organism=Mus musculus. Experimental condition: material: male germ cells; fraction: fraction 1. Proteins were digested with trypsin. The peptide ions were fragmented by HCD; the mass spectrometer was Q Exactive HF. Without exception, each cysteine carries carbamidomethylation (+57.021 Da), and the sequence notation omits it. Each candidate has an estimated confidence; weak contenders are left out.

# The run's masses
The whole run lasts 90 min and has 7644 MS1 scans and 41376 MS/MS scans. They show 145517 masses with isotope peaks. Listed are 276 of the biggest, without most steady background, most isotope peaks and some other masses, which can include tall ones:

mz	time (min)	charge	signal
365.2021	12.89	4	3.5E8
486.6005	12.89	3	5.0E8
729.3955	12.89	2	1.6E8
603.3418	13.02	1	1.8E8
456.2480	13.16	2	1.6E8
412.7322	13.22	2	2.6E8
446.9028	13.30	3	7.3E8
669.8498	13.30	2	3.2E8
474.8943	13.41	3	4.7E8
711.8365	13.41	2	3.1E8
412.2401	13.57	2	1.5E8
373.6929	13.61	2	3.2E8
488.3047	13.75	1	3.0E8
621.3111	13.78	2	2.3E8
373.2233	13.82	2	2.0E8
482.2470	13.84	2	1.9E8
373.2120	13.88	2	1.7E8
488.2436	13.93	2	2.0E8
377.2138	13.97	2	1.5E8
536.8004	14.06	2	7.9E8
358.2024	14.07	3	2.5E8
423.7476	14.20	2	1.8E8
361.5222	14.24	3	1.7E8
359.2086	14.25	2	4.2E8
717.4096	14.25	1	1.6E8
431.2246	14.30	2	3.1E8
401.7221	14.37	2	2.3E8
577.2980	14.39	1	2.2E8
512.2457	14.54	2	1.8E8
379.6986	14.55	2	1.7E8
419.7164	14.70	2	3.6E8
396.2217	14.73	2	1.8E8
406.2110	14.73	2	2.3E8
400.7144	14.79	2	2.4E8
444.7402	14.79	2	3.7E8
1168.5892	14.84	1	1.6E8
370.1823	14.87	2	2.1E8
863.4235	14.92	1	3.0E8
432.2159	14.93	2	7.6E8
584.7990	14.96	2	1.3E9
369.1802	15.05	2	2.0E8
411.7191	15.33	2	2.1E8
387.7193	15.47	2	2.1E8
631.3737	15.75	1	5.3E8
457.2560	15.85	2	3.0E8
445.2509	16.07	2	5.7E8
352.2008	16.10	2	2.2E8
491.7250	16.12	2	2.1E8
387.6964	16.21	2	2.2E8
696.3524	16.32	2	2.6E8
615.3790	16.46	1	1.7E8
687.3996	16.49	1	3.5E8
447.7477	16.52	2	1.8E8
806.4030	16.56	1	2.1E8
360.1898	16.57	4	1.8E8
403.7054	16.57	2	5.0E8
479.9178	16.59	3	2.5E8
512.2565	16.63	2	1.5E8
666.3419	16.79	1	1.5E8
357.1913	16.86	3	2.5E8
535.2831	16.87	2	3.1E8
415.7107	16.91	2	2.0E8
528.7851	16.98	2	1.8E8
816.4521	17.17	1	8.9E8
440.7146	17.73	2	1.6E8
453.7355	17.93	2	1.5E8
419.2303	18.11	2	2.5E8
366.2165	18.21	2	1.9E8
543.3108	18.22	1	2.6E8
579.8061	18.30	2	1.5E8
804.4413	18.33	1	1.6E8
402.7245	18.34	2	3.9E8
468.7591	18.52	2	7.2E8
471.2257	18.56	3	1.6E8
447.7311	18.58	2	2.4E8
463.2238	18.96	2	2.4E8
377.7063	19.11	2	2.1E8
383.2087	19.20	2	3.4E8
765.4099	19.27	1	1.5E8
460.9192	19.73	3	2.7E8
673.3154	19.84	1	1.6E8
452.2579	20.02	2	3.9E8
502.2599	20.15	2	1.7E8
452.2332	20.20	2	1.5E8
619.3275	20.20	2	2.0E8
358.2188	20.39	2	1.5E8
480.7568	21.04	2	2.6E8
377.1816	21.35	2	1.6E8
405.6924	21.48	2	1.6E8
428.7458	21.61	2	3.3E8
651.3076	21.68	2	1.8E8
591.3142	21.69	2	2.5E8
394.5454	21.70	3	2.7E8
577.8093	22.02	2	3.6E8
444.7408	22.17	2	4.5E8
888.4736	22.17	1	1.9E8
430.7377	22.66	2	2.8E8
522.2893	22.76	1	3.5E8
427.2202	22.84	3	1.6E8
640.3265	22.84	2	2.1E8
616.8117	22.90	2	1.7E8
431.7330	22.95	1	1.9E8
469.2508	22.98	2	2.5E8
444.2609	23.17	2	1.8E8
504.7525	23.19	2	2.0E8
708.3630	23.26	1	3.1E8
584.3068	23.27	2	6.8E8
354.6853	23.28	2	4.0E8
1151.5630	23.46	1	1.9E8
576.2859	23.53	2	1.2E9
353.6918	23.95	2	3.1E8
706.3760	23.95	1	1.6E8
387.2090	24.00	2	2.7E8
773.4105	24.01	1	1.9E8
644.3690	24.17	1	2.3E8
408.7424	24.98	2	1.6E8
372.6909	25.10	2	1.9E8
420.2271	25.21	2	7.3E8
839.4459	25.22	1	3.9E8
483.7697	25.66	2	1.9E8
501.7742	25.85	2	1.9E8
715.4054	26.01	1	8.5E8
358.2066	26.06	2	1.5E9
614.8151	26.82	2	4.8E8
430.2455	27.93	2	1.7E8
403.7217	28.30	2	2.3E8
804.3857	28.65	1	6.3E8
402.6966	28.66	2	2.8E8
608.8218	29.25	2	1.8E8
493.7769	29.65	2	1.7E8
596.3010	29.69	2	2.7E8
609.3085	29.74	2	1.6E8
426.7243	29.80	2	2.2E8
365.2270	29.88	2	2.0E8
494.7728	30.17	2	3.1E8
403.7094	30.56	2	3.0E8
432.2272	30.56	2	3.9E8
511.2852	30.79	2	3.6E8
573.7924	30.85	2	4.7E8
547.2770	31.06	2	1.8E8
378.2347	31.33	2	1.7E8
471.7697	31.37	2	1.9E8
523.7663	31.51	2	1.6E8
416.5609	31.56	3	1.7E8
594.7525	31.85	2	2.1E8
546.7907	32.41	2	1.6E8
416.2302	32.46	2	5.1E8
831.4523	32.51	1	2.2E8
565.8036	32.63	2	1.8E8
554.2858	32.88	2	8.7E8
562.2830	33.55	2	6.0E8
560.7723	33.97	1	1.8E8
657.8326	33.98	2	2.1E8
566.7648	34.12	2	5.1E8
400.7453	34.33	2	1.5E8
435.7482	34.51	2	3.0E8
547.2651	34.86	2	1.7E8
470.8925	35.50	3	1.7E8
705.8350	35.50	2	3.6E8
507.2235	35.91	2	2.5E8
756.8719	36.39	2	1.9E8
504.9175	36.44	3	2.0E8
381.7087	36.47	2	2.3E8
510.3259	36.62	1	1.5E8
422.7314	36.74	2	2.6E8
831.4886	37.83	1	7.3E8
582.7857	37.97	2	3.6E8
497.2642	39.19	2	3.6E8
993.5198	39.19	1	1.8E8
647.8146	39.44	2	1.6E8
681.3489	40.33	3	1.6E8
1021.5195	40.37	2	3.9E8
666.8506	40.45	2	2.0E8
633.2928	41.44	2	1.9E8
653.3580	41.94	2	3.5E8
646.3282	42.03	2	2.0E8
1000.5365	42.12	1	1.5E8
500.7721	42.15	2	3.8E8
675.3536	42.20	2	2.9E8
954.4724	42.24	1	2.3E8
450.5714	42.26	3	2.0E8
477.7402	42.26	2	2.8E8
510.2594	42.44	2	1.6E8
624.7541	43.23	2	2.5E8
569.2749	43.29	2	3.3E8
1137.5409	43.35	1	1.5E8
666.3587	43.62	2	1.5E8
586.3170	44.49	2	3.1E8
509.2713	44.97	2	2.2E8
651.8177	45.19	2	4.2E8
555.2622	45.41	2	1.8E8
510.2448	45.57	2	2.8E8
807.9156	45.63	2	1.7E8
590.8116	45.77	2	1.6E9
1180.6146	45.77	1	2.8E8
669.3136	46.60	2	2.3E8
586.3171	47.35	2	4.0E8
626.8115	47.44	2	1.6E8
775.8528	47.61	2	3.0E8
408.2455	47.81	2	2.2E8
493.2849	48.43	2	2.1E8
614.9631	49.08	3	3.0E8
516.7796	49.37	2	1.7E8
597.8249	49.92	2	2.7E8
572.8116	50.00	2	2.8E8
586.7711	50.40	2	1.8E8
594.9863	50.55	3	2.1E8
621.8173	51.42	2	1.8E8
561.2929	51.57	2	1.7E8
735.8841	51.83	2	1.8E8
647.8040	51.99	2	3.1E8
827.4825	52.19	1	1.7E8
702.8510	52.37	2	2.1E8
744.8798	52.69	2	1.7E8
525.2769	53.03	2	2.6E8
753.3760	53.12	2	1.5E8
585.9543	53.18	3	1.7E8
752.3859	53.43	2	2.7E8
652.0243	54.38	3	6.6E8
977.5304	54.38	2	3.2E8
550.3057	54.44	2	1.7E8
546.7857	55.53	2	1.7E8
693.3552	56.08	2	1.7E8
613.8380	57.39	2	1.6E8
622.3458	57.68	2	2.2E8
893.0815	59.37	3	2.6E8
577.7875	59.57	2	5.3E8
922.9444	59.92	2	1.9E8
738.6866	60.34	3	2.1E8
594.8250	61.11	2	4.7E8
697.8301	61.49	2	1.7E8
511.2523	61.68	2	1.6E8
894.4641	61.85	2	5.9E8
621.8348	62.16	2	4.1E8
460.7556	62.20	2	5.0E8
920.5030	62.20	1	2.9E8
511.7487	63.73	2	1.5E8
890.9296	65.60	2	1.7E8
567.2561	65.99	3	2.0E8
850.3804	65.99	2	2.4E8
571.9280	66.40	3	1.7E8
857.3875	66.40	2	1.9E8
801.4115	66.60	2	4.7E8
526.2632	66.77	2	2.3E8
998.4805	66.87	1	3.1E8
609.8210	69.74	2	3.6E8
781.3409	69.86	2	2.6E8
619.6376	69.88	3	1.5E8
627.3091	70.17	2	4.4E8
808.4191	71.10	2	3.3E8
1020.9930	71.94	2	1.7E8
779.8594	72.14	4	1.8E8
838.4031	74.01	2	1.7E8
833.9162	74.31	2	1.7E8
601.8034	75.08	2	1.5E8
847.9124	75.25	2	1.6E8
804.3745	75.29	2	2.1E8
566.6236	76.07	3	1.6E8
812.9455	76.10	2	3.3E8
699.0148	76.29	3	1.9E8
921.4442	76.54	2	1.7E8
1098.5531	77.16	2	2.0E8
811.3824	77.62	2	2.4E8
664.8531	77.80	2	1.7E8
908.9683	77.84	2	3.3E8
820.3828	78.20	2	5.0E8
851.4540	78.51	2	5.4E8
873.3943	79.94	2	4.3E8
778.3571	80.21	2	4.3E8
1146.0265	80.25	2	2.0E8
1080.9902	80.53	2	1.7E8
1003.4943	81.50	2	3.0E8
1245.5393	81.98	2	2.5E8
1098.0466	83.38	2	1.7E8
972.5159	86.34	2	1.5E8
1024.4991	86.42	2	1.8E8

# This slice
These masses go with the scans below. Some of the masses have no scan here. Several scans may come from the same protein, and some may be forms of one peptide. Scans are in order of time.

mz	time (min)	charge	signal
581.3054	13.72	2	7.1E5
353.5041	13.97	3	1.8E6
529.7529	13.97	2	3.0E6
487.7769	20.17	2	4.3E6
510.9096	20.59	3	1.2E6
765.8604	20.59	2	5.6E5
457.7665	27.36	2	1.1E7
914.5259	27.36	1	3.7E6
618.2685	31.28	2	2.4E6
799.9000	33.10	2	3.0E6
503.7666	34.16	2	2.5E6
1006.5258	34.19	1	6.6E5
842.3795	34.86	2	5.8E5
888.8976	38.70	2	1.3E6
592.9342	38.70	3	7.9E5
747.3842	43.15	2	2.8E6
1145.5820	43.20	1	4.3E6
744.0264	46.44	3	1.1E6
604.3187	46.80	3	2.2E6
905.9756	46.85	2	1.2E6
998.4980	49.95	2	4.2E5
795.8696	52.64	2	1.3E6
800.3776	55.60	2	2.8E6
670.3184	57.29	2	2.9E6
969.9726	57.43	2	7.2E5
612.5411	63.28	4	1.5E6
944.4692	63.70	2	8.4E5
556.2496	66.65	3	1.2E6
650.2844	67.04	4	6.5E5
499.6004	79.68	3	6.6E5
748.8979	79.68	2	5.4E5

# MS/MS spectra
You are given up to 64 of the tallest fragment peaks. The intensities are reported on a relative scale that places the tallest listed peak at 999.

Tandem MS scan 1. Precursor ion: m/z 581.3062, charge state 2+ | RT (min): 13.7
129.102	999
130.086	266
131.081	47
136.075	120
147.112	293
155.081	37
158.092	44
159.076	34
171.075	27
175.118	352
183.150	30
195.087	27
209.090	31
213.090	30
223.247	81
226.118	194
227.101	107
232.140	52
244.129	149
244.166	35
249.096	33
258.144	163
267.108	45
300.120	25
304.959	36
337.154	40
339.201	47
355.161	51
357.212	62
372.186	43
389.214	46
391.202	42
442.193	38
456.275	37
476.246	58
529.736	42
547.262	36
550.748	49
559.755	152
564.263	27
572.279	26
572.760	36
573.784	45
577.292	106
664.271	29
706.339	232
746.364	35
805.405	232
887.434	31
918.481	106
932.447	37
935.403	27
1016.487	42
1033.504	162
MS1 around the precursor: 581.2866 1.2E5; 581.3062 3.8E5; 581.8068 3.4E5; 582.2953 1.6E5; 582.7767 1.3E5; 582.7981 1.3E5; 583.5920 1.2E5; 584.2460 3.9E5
Putative peptide: KDIVETSNQK, near certain, 99%
From: Cap-specific mRNA (nucleoside-2'-O-)-methyltransferase 1 (Cmtr1, Q9DBC3)
What each peak is: {"y1": 147.11, "y3": 389.21, "y4": 476.25, "y5": 577.29, "y6": 706.34, "y7": 805.41, "y8": 918.48, "y9": 1033.50, "b2": 244.13, "b3": 357.21, "b4": 456.28, "b8": 887.43, "y1-H2O": 129.10, "y1-NH3": 130.09, "y2-NH3": 258.14, "y3-NH3": 372.19, "y9-NH3": 1016.49, "b2-H2O": 226.12, "b2-NH3": 227.10, "b3-H2O": 339.20}

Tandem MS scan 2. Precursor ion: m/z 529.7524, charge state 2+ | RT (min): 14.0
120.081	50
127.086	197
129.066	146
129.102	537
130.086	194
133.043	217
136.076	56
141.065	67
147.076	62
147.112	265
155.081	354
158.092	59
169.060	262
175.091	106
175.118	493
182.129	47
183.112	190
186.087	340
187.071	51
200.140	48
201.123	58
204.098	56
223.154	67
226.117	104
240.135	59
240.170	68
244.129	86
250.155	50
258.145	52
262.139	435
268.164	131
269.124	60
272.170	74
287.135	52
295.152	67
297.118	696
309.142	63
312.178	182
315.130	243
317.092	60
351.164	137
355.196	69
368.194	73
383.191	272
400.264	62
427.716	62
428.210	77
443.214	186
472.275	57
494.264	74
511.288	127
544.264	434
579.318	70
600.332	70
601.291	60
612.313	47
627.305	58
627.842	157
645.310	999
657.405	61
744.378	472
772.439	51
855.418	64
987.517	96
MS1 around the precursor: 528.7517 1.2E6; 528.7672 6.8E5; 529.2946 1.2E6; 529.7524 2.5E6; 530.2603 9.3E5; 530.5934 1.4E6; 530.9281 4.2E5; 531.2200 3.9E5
Putative peptide: EGQVTTMHR, near certain, 99%
From: ATP-dependent RNA helicase SUPV3L1, mitochondrial (Supv3l1, Q80YD1)
What each peak is: {"y1": 175.12, "y2": 312.18, "y3": 443.21, "y4": 544.26, "y5": 645.31, "y6": 744.38, "b2": 187.07, "b3": 315.13, "y1-NH3": 158.09, "y2-NH3": 295.15, "y5-H2O": 627.31, "y7-NH3": 855.42, "y7-H2O 2+": 427.72, "y7-NH3 2+": 428.21, "b2-H2O": 169.06, "b3-H2O": 297.12, "a3": 287.14, "int. VT-H2O": 183.11, "int. GQ": 186.09, "int. VT": 201.12}

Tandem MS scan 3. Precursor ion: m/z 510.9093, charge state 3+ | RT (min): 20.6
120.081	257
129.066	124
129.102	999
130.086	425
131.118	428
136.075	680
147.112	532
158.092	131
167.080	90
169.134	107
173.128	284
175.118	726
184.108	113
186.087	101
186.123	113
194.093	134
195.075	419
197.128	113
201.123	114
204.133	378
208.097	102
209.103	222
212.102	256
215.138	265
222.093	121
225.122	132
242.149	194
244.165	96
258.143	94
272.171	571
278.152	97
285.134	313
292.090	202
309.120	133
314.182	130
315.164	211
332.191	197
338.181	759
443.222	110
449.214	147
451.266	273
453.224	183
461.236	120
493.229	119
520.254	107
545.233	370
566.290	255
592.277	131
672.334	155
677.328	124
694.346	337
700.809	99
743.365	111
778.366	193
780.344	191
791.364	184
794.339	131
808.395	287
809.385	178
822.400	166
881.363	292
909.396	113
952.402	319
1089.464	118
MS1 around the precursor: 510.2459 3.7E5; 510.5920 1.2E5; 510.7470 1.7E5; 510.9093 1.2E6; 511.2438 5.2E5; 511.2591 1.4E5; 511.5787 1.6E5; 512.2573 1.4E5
Putative peptide: LQTVHASSDMEQGK, near certain, 99%
From: EH domain-binding protein 1 (Ehbp1, Q69ZW3)
What each peak is: {"y1": 147.11, "y2": 204.13, "y3": 332.19, "y4": 461.24, "y5": 592.28, "y7": 794.34, "y8": 881.36, "y9": 952.40, "y10": 1089.46, "y10 2+": 545.23, "b2": 242.15, "y1-H2O": 129.10, "y1-NH3": 130.09, "y2-H2O": 186.12, "y3-H2O": 314.18, "y3-NH3": 315.16, "y4-H2O": 443.22, "y13-NH3 2+": 700.81, "b2-NH3": 225.12}
Apparently also in the isolation window: NPNQDIYR [z=2] - y1 175.12, b2 212.10, y2 338.18, y3 451.27, y4 566.29, y5 694.35, y6 808.40

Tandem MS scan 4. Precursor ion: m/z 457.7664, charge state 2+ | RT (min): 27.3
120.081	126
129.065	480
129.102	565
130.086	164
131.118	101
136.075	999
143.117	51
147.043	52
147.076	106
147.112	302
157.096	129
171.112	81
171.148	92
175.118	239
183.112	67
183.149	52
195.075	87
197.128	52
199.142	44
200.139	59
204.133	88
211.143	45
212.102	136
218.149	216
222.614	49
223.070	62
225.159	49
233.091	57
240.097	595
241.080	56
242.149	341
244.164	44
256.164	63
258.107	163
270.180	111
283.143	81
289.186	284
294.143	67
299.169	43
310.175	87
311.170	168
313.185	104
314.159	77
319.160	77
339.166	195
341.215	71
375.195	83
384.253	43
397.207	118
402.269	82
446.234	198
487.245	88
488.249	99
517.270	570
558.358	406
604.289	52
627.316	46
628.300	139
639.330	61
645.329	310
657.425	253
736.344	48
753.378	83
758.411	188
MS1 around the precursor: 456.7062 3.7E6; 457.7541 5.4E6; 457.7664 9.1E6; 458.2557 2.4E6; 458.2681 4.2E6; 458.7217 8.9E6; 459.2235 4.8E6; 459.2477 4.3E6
Putative peptide: EQVVGLAAK, near certain, 99%
From: Heat shock 70 kDa protein 14 (Hspa14, Q99M31)
What each peak is: {"y1": 147.11, "y2": 218.15, "y3": 289.19, "y4": 402.27, "y6": 558.36, "y7": 657.43, "b2": 258.11, "y1-H2O": 129.10, "y1-NH3": 130.09, "y2-H2O": 200.14, "b2-H2O": 240.10, "b2-NH3": 241.08, "b3-H2O": 339.17, "int. GLA": 242.15, "int. VVG": 256.16, "int. GLAA": 313.19, "int. VGLA": 341.22}
Apparently also in the isolation window: GVLQAAAER [z=2] - b2 157.10, y1 175.12, b3 270.18, y3 375.20, y4 446.23, y5 517.27, y6 645.33, y7 758.41

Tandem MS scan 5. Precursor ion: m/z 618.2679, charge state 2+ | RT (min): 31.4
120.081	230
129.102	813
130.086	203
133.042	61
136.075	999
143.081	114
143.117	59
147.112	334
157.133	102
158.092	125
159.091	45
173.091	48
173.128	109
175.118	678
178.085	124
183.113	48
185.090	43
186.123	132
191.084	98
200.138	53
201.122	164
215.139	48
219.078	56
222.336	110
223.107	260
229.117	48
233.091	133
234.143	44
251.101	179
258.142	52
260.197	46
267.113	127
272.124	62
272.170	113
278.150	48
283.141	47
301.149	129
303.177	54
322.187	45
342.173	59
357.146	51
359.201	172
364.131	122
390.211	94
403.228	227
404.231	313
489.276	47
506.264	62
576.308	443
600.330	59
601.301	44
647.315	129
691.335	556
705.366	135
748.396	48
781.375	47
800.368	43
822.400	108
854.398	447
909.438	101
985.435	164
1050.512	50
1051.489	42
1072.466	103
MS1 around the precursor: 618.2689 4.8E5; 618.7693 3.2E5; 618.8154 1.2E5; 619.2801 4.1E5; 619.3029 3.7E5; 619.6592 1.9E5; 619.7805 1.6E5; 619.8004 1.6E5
Putative peptide: YSMYN(deam)SVSQR, near certain, 99%
From: Cap-specific mRNA (nucleoside-2'-O-)-methyltransferase 1 (Cmtr1, Q9DBC3)
What each peak is: {"y1": 175.12, "y2": 303.18, "y3": 390.21, "y4": 489.28, "y5": 576.31, "y6": 691.34, "y7": 854.40, "y8": 985.44, "y9": 1072.47, "b2": 251.10, "y1-NH3": 158.09, "b2-H2O": 233.09, "b3-H2O": 364.13, "a2": 223.11, "int. SM-CO": 191.08, "int. SM": 219.08, "immonium Y": 136.08}

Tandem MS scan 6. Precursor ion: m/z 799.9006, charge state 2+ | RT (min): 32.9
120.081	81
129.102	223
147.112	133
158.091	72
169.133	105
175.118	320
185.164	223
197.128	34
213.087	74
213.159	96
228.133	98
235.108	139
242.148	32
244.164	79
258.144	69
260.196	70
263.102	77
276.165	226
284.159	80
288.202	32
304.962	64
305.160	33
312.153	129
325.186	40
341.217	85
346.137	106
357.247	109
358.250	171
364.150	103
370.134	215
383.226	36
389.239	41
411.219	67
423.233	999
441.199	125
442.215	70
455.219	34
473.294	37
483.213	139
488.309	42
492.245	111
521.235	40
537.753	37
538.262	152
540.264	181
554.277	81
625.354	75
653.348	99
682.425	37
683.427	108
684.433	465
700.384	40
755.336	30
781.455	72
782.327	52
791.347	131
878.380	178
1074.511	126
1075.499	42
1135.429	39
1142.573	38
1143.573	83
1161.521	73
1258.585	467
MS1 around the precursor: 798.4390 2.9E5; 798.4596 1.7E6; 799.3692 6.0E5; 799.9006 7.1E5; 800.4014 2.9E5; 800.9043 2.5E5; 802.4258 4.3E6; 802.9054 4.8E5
Putative peptide: VLQPSPVSPSDTDTR, near certain, 99%
From: Gem (Nuclear organelle) associated protein 4 (Gemin4, Q6P6L6)
What each peak is: {"y1": 175.12, "y2": 276.17, "y4": 492.25, "y7": 791.35, "y8": 878.38, "y10": 1074.51, "y10 2+": 537.75, "y11": 1161.52, "y12": 1258.59, "b2": 213.16, "b3": 341.22, "y1-NH3": 158.09, "a2": 185.16, "int. SPV": 284.16}

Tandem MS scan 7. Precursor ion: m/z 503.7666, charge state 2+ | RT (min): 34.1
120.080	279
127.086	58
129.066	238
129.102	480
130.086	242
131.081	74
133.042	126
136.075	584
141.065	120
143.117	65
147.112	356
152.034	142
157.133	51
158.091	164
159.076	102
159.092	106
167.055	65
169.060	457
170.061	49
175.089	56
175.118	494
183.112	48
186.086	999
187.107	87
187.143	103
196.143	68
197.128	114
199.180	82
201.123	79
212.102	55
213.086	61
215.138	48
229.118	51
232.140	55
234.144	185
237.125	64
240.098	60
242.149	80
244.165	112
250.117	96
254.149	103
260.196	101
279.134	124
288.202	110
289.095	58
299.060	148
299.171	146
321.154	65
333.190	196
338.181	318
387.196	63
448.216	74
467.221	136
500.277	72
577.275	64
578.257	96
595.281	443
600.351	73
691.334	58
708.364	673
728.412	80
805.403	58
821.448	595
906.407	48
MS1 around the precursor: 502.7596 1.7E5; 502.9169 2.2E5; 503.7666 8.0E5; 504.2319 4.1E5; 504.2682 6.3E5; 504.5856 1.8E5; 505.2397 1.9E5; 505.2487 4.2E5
Putative peptide: GQILQEYR, near certain, 99%
From: RNA polymerase II elongation factor ELL (Ell, O08856)
What each peak is: {"y1": 175.12, "y2": 338.18, "y3": 467.22, "y4": 595.28, "y5": 708.36, "y6": 821.45, "b2": 186.09, "b3": 299.17, "y2-NH3": 321.15, "y4-H2O": 577.28, "y4-NH3": 578.26, "y5-NH3": 691.33, "b2-NH3": 169.06, "a2": 158.09, "int. QI": 242.15, "immonium Y": 136.08, "b2-NH3 isotope": 170.06}

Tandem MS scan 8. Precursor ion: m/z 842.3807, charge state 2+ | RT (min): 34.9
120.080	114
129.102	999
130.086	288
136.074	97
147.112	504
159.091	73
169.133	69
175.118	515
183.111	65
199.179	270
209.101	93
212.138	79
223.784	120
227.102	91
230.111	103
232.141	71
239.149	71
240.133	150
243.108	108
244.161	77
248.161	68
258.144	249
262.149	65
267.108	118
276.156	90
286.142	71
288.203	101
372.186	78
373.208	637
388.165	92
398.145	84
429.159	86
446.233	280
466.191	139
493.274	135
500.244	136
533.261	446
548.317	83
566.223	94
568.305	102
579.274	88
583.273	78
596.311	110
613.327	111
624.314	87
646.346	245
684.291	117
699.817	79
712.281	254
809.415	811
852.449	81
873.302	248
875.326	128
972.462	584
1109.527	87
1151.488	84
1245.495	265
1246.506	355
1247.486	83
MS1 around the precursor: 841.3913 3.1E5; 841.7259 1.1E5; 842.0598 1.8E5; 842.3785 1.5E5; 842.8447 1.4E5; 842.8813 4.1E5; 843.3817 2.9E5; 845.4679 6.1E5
Putative peptide: LGDSDSHYYISPSSR, near certain, 99%
From: Guanine nucleotide exchange factor for Rab-3A (Rab3il1, Q8VDV3)
What each peak is: {"y1": 175.12, "y2": 262.15, "y4": 446.23, "y5": 533.26, "y6": 646.35, "y7": 809.42, "y8": 972.46, "y9": 1109.53, "y12 2+": 699.82, "b3": 286.14, "b7": 712.28, "b10": 1151.49, "a3": 258.14, "a7": 684.29, "immonium Y": 136.07}

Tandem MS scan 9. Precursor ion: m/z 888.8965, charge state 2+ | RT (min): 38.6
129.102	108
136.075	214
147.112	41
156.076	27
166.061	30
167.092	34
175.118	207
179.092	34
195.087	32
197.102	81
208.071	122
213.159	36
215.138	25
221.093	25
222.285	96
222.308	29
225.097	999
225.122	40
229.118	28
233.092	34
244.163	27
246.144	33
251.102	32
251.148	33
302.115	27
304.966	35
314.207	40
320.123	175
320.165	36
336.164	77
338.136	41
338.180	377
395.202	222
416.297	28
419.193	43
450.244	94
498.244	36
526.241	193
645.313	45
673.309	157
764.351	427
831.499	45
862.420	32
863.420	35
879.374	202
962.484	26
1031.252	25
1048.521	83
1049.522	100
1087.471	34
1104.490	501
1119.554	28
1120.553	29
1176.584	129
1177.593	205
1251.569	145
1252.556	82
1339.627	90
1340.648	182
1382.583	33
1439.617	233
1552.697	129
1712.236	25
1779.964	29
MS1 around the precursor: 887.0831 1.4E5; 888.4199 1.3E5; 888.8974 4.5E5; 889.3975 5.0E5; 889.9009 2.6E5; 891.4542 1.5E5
Putative peptide: SHLGMFPQN(deam)STSEANR, near certain, 98%
From: Peptidyl-tRNA hydrolase 2, mitochondrial (Ptrh2, Q8R2Y8)
What each peak is: {"y1": 175.12, "y7": 764.35, "y8": 879.37, "y10": 1104.49, "y12": 1382.58, "y13": 1439.62, "y14": 1552.70, "b2": 225.10, "b3": 338.18, "b4": 395.20, "b5": 526.24, "b6": 673.31, "a2": 197.10, "a5": 498.24, "a6": 645.31, "int. HL": 251.15}

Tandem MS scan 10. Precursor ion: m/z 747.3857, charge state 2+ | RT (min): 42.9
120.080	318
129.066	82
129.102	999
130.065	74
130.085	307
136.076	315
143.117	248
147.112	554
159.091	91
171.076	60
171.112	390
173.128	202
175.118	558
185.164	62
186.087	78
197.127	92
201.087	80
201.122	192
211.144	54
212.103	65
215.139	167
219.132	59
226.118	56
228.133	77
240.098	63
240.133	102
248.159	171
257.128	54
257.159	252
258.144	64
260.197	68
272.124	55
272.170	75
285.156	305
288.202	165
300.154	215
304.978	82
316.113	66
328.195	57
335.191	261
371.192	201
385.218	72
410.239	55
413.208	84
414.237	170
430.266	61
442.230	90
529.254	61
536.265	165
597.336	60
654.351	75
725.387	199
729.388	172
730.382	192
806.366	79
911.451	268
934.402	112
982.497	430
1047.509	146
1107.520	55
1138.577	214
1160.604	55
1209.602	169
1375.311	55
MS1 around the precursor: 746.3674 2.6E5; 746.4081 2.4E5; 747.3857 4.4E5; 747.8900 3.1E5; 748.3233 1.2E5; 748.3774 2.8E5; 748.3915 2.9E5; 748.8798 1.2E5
Putative peptide: AGGVAGVAGEAGPPLDR, near certain, 99%
From: DENN domain-containing protein 2B (Dennd2b, Q924W7)
What each peak is: {"y1": 175.12, "y5": 597.34, "y6": 654.35, "y7": 725.39, "y9": 911.45, "y10": 982.50, "y12": 1138.58, "y13": 1209.60, "b2": 129.07, "b3": 186.09, "b4": 285.16, "b6": 413.21, "y3-H2O": 385.22, "a4": 257.16, "int. AGP": 226.12, "int. GVA": 228.13}

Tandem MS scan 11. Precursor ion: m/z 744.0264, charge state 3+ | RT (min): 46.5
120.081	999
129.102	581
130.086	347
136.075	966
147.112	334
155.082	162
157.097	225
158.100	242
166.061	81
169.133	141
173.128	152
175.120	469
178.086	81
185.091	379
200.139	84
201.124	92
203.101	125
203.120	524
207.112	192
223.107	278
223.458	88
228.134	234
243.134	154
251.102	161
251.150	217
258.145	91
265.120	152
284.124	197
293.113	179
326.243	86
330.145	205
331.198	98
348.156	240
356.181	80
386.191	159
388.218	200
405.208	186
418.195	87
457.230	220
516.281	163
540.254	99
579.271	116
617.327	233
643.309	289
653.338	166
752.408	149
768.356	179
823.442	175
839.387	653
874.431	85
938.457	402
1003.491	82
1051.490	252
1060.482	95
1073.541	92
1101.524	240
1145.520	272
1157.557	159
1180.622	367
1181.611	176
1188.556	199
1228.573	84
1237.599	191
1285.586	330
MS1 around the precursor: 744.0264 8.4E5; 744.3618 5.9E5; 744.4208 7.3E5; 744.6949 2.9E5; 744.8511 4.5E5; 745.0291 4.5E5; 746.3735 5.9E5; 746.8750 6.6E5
Putative peptide: YSPAYAHLVAPGEEGATGAGPSK, near certain, 99%
From: Peroxisomal targeting signal 1 receptor (Pex5, O09012)
What each peak is: {"y1": 147.11, "y3": 331.20, "y4": 388.22, "y6": 516.28, "y7": 617.33, "y10": 874.43, "y12": 1060.48, "y13": 1157.56, "y13 2+": 579.27, "y14": 1228.57, "b2": 251.10, "b3": 348.16, "b10": 1073.54, "y1-H2O": 129.10, "y1-NH3": 130.09, "y3-H2O 2+": 157.10, "b3-H2O": 330.15, "a2": 223.11, "int. PGE": 284.12, "int. PAYAH": 540.25, "int. PAYAHL": 653.34, "immonium Y": 136.08}

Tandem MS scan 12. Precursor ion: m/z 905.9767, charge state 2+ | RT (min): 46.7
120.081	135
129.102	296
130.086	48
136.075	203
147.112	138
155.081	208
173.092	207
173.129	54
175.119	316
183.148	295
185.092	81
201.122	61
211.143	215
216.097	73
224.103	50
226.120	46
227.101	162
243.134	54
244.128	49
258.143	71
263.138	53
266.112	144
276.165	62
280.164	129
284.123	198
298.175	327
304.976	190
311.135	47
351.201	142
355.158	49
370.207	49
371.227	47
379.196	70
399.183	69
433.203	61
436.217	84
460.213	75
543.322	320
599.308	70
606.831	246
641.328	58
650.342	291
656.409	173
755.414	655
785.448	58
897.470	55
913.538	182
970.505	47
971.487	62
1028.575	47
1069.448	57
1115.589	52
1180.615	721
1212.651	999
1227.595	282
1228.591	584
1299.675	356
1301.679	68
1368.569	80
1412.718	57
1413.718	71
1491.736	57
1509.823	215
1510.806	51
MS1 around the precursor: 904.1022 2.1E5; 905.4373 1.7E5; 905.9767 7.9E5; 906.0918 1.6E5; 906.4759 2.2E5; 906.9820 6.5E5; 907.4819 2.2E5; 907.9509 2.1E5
Putative peptide: ATEPLSPSDKELPLASR, near certain, 99%
From: ATP-dependent RNA helicase SUPV3L1, mitochondrial (Supv3l1, Q80YD1)
What each peak is: {"y1": 175.12, "y5": 543.32, "y6": 656.41, "y7": 785.45, "y8": 913.54, "y9": 1028.58, "y10": 1115.59, "y11": 1212.65, "y11 2+": 606.83, "y12": 1299.68, "y12 2+": 650.34, "y14": 1509.82, "y14 2+": 755.41, "b2": 173.09, "b4": 399.18, "b6": 599.31, "b2-H2O": 155.08, "b3-H2O": 284.12, "p-NH3 2+": 897.47, "int. LS-CO": 173.13, "int. PL-CO": 183.15, "int. SP": 185.09, "int. LS": 201.12, "int. PL": 211.14, "int. EP": 227.10, "int. EL": 243.13, "int. DK": 244.13, "int. KE": 258.14, "int. PLS-H2O": 280.16, "int. PLS": 298.18, "int. KEL": 371.23}

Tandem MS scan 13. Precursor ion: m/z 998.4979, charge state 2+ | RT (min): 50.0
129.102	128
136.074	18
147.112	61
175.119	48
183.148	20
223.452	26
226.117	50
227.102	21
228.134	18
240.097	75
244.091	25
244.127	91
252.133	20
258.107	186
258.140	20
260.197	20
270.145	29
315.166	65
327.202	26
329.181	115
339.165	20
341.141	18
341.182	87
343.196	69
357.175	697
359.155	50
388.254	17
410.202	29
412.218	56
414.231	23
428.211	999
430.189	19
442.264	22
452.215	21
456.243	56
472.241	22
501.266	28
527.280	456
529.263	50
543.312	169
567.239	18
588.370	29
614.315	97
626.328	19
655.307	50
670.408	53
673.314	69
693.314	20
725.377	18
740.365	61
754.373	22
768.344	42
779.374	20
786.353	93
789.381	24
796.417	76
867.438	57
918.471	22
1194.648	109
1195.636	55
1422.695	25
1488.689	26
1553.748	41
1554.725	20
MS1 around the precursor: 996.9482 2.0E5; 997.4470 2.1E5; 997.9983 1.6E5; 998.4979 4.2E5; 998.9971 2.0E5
Putative peptide: unassigned

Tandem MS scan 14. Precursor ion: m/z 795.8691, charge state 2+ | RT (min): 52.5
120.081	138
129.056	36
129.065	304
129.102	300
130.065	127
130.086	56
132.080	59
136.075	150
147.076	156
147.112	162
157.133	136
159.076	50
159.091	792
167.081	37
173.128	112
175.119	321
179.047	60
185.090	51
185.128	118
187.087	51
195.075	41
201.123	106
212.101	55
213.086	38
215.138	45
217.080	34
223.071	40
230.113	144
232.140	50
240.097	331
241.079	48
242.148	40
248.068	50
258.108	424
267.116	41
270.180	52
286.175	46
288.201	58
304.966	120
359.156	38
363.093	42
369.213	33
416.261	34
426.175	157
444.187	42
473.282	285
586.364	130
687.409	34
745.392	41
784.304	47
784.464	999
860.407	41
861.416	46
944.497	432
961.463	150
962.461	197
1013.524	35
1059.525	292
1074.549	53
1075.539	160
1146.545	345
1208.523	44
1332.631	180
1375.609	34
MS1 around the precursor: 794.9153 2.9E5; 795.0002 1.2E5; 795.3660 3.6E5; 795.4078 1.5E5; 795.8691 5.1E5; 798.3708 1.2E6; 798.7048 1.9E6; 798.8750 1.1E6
Putative peptide: no confident match

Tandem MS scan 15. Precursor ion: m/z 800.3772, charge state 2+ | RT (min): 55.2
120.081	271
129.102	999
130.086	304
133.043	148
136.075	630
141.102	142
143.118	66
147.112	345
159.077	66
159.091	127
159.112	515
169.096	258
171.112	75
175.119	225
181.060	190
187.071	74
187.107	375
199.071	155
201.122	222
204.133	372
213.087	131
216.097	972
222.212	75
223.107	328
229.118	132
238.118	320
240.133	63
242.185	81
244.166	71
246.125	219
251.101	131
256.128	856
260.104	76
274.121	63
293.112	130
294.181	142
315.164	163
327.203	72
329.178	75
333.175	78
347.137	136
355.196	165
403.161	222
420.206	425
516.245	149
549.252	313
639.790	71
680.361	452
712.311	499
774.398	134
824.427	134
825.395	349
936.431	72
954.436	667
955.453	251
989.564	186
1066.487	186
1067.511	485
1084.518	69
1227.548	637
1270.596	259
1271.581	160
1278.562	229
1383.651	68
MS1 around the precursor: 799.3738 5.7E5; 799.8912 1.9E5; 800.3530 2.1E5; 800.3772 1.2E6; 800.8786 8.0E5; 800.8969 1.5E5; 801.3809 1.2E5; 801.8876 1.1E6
Putative peptide: VSSVCLELYESEGK, near certain, 99%
From: Heat shock 70 kDa protein 14 (Hspa14, Q99M31)
What each peak is: {"y1": 147.11, "y2": 204.13, "y3": 333.18, "y4": 420.21, "y5": 549.25, "y6": 712.31, "y7": 825.40, "y8": 954.44, "y9": 1067.51, "y10": 1227.55, "b2": 187.11, "y1-H2O": 129.10, "y1-NH3": 130.09, "y3-H2O": 315.16, "y8-H2O": 936.43, "b2-H2O": 169.10, "b3-H2O": 256.13, "b4-H2O": 355.20, "a2": 159.11, "int. EG-CO": 159.08, "int. EG": 187.07, "int. CL-CO": 246.13, "int. VC": 260.10, "int. CL": 274.12, "int. YE": 293.11, "int. SVC": 347.14, "int. CLE": 403.16, "int. CLEL": 516.25, "immonium C(cam)": 133.04, "immonium Y": 136.08}

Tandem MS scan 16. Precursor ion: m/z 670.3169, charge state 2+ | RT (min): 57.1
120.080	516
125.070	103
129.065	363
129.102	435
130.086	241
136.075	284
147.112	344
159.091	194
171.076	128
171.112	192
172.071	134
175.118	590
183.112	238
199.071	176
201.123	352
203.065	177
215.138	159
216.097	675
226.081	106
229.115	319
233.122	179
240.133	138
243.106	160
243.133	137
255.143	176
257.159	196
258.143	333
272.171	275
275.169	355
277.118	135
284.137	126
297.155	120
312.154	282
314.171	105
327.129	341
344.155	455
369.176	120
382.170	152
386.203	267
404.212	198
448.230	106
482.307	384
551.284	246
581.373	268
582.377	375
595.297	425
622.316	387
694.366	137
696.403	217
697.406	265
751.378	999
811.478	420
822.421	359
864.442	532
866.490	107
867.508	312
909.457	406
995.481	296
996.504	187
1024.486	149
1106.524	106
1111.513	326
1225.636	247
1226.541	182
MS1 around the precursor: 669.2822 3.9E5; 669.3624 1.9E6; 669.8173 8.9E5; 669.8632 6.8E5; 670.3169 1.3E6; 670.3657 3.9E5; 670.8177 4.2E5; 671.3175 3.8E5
Putative peptide: LDSDSAGVFCIR, near certain, 99%
From: DNA-directed RNA polymerase I subunit RPA43 (Polr1f, Q78WZ7)
What each peak is: {"y1": 175.12, "y3": 448.23, "y4": 595.30, "y5": 694.37, "y6": 751.38, "y7": 822.42, "y8": 909.46, "y9": 1024.49, "y10": 1111.51, "y11": 1226.54, "b2": 229.12, "a2": 201.12, "immonium F": 120.08}
Apparently also in the isolation window: TNQMLEAFEQK [z=2] - y1 147.11, b2 216.10, y2 275.17, b3 344.16, y3 404.21, y5 622.32, y7 864.44, y8 995.48

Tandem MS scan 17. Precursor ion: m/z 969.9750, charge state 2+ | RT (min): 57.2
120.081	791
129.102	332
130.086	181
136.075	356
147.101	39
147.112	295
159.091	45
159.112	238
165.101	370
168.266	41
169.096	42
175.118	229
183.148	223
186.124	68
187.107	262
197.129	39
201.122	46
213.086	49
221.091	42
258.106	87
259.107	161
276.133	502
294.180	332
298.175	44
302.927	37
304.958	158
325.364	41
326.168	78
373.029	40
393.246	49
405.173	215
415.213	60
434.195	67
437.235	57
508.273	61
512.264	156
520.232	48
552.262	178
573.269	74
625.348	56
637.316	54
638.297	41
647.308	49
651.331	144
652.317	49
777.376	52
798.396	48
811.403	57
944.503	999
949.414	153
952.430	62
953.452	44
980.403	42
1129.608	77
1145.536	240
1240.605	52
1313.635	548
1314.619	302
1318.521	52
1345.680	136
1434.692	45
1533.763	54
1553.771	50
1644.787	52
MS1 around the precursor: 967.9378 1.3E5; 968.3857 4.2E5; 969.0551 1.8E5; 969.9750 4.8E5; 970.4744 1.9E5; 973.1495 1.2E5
Putative peptide: no reliable match

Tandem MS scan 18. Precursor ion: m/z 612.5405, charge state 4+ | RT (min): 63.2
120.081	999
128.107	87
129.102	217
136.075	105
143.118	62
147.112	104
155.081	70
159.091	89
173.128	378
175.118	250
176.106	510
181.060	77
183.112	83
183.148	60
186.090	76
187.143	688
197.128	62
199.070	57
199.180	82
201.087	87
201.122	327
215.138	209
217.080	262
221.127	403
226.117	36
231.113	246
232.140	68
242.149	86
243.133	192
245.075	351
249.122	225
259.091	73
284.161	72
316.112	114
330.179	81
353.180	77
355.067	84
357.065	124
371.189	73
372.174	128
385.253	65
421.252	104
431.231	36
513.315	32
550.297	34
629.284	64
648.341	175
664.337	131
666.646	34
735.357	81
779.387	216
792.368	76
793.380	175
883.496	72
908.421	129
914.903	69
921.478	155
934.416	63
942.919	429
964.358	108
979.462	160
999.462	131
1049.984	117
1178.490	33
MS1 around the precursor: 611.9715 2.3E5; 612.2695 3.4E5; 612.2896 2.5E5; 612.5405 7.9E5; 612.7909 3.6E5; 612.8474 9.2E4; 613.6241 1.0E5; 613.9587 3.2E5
Putative peptide: unknown

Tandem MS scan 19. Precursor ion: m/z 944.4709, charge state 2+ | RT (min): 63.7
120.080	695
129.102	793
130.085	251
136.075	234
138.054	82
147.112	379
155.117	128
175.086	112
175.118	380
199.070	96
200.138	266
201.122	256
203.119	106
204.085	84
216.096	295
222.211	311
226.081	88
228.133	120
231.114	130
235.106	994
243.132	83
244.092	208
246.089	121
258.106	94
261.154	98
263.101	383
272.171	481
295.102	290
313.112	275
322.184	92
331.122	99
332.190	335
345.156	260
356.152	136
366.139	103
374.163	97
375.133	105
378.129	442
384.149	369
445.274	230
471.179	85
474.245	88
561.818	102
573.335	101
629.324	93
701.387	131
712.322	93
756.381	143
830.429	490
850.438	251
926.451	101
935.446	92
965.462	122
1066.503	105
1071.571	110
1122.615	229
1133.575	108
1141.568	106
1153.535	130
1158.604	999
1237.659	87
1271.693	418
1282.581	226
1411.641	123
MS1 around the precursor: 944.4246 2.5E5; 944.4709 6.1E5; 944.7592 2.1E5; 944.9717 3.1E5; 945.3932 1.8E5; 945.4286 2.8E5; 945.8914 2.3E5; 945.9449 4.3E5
Putative peptide: ENSASQISQLEQQLNAK, near certain, 99%
From: Homeobox protein cut-like 1 (Cux1, P53564)
What each peak is: {"y1": 147.11, "y3": 332.19, "y4": 445.27, "y5": 573.34, "y6": 701.39, "y7": 830.43, "y9": 1071.57, "y10": 1158.60, "y11": 1271.69, "b2": 244.09, "b3": 331.12, "y1-H2O": 129.10, "y1-NH3": 130.09, "y2-H2O": 200.14, "y2-NH3": 201.12, "y10-NH3": 1141.57, "b2-H2O": 226.08, "b3-H2O": 313.11, "b4-H2O": 384.15, "b5-H2O": 471.18, "b7-H2O": 712.32, "a2": 216.10, "int. SASQ": 374.16}

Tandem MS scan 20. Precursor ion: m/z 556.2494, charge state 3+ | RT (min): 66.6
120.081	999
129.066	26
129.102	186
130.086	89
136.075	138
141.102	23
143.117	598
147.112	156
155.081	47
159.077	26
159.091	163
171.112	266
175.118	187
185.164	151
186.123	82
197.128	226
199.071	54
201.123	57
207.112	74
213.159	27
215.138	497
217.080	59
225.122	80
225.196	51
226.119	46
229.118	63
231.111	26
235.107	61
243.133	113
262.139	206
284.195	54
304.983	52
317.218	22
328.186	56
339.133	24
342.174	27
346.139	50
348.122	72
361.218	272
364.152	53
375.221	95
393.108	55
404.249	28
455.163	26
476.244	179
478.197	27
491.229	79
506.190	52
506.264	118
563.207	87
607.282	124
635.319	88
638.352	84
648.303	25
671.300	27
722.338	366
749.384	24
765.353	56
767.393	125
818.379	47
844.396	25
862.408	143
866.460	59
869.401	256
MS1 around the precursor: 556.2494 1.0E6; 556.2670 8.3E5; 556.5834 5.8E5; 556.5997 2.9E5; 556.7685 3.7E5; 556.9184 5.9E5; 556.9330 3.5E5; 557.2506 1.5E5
Putative peptide: unidentified
Some peaks fit a peptide that may have been co-isolated: NVQAEEMVEFSSGLK [z=3] - y1 147.11, y3 317.22, y4 404.25, y6 638.35, b6 671.30, y7 767.39, y8 866.46

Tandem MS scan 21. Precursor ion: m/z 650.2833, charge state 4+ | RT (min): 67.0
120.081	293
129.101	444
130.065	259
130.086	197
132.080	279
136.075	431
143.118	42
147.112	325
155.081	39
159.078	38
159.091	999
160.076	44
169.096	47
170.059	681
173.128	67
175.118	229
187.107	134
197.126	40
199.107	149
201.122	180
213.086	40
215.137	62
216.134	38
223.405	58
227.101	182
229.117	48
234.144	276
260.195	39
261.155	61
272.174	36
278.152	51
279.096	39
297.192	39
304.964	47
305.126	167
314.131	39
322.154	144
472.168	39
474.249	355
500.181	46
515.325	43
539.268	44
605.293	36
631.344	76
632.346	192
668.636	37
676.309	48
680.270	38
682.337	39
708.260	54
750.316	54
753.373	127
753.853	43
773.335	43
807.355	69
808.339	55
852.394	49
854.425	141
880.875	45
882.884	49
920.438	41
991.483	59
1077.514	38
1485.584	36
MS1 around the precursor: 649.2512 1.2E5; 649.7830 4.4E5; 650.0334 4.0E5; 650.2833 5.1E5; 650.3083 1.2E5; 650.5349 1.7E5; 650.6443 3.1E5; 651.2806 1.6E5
Putative peptide: WYDEYHPEEDLQHTASDFVSK isolated at M+2, very likely, 85%; WYDEYHPEEDLQ(deam)HTASDFVSK isolated at M+1, long shot, 5%
From: Peroxisomal targeting signal 1 receptor (Pex5, O09012)
What each peak is (first sequence): {"y1": 147.11, "y2": 234.14, "y6": 682.34, "y7": 753.37, "y8": 854.43, "y9": 991.48, "y16 2+": 920.44, "y1-H2O": 129.10, "y1-NH3": 130.09, "y2-H2O": 216.13, "a2": 322.15, "immonium F": 120.08, "immonium Y": 136.08, "immonium W": 159.09}

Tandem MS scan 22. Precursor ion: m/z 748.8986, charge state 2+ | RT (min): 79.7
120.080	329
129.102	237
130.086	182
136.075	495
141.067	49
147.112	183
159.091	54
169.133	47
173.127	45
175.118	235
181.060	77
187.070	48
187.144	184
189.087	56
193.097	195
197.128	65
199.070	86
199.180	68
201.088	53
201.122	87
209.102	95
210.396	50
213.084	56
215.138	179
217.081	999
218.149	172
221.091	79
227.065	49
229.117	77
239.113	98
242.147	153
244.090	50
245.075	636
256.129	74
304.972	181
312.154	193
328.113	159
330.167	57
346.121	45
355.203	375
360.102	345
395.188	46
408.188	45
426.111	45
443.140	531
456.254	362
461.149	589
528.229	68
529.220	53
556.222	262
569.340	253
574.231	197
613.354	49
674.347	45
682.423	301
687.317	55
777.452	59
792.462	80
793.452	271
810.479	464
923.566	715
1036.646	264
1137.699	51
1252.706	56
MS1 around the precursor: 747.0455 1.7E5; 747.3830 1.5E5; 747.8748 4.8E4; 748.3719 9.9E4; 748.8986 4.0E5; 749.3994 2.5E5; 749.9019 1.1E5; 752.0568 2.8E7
Putative peptide: DEDTLIQLLTHAK, near certain, 99%
From: Peptidyl-tRNA hydrolase 2, mitochondrial (Ptrh2, Q8R2Y8)
What each peak is: {"y1": 147.11, "y2": 218.15, "y3": 355.20, "y4": 456.25, "y5": 569.34, "y6": 682.42, "y7": 810.48, "y8": 923.57, "y9": 1036.65, "y10": 1137.70, "y11": 1252.71, "b2": 245.08, "b3": 360.10, "b4": 461.15, "b5": 574.23, "b6": 687.32, "y1-H2O": 129.10, "y1-NH3": 130.09, "y2-NH3": 201.12, "y7-H2O": 792.46, "y7-NH3": 793.45, "b2-H2O": 227.07, "b4-H2O": 443.14, "b5-H2O": 556.22, "a2": 217.08, "int. TL-CO": 187.14, "int. TL-H2O": 197.13, "int. HA": 209.10, "int. TL": 215.14, "int. TH": 239.11, "int. IQ": 242.15, "int. DTL-H2O": 312.15, "int. EDT-H2O": 328.11, "int. DTL": 330.17, "int. EDT": 346.12}

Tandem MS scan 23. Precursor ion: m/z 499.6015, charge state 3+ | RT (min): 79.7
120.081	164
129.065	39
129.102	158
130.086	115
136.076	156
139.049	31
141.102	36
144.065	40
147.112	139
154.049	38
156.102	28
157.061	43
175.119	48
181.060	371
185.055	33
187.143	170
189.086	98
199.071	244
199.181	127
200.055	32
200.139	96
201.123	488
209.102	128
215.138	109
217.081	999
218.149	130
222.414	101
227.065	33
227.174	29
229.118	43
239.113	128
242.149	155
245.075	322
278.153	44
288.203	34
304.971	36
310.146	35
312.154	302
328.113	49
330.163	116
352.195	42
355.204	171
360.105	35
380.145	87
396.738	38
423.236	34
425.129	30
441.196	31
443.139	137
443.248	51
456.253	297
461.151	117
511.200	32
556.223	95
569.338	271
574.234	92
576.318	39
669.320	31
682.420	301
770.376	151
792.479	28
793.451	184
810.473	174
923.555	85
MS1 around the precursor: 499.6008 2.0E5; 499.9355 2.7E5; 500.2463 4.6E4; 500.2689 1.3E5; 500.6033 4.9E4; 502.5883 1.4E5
The same neutral mass as scan 22, in a different charge state and at about the same time. Shared peaks include scan 22's y1, y2, y3, y4, y5, y6, y7 and y8.
Putative peptide: DEDTLIQLLTHAK, near certain, 99%
From: Peptidyl-tRNA hydrolase 2, mitochondrial (Ptrh2, Q8R2Y8)
What each peak is: {"y1": 147.11, "y2": 218.15, "y3": 355.20, "y4": 456.25, "y5": 569.34, "y6": 682.42, "y7": 810.47, "y8": 923.56, "b2": 245.08, "b3": 360.11, "b4": 461.15, "b5": 574.23, "y1-H2O": 129.10, "y1-NH3": 130.09, "y2-H2O": 200.14, "y2-NH3": 201.12, "y7-H2O": 792.48, "y7-NH3": 793.45, "y7-H2O 2+": 396.74, "b2-H2O": 227.07, "b4-H2O": 443.14, "b5-H2O": 556.22, "a2": 217.08, "int. TL-CO": 187.14, "int. LI-CO": 199.18, "int. HA": 209.10, "int. TL": 215.14, "int. LI": 227.17, "int. TH": 239.11, "int. IQ": 242.15, "int. DTL-H2O": 312.15, "int. DTL": 330.16, "int. LTH": 352.20, "int. LTHA": 423.24, "int. DTLI": 443.25}

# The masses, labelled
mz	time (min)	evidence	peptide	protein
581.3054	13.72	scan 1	KDIVETSNQK	Cmtr1
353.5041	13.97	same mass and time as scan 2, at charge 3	EGQVTTMHR	Supv3l1
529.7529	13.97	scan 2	EGQVTTMHR	Supv3l1
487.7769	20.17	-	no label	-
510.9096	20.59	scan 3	LQTVHASSDMEQGK	Ehbp1
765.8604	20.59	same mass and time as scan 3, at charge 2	LQTVHASSDMEQGK	Ehbp1
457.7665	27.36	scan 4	EQVVGLAAK	Hspa14
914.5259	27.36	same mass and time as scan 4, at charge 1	EQVVGLAAK	Hspa14
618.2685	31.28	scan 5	YSMYN(deam)SVSQR	Cmtr1
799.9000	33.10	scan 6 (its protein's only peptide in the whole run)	VLQPSPVSPSDTDTR	Gemin4 (rests on one peptide)
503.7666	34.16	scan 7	GQILQEYR	Ell
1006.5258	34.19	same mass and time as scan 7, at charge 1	GQILQEYR	Ell
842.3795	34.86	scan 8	LGDSDSHYYISPSSR	Rab3il1
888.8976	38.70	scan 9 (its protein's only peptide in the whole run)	SHLGMFPQN(deam)STSEANR	Ptrh2 (rests on one peptide)
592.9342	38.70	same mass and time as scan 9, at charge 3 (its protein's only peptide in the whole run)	SHLGMFPQN(deam)STSEANR	Ptrh2 (rests on one peptide)
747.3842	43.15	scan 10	AGGVAGVAGEAGPPLDR	Dennd2b
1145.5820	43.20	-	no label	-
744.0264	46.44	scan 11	YSPAYAHLVAPGEEGATGAGPSK	Pex5
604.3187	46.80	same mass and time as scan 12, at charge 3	ATEPLSPSDKELPLASR	Supv3l1
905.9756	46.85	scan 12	ATEPLSPSDKELPLASR	Supv3l1
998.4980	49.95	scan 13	no label	-
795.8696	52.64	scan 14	no label	-
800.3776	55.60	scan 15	VSSVCLELYESEGK	Hspa14
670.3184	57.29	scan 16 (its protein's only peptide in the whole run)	LDSDSAGVFCIR	Polr1f (rests on one peptide)
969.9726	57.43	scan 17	no label	-
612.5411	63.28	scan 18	no label	-
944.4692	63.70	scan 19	ENSASQISQLEQQLNAK	Cux1
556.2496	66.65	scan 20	no label	-
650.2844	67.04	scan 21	WYDEYHPEEDLQHTASDFVSK isolated at M+2	Pex5
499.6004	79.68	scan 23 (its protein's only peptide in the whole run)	DEDTLIQLLTHAK	Ptrh2 (rests on one peptide)
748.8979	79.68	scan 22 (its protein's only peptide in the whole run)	DEDTLIQLLTHAK	Ptrh2 (rests on one peptide)

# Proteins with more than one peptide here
- Scans 1 and 5: 2 peptides of Cap-specific mRNA (nucleoside-2'-O-)-methyltransferase 1 (Cmtr1, Q9DBC3). These scans cover residues 83-92 and 113-122 of its 837 residues.
- Scans 2 and 12: 2 peptides of ATP-dependent RNA helicase SUPV3L1, mitochondrial (Supv3l1, Q80YD1). These scans cover residues 480-488 and 720-736 of its 779 residues.
- Scans 4 and 15: 2 peptides of Heat shock 70 kDa protein 14 (Hspa14, Q99M31). These scans cover residues 45-53 and 436-449 of its 509 residues.
- Scans 9, 22 and 23: 2 peptides of Peptidyl-tRNA hydrolase 2, mitochondrial (Ptrh2, Q8R2Y8). These scans cover residues 35-50 and 124-136 of its 181 residues.
- Scans 11 and 21: 2 peptides of Peroxisomal targeting signal 1 receptor (Pex5, O09012). These scans cover residues 185-205 and 434-456 of its 639 residues.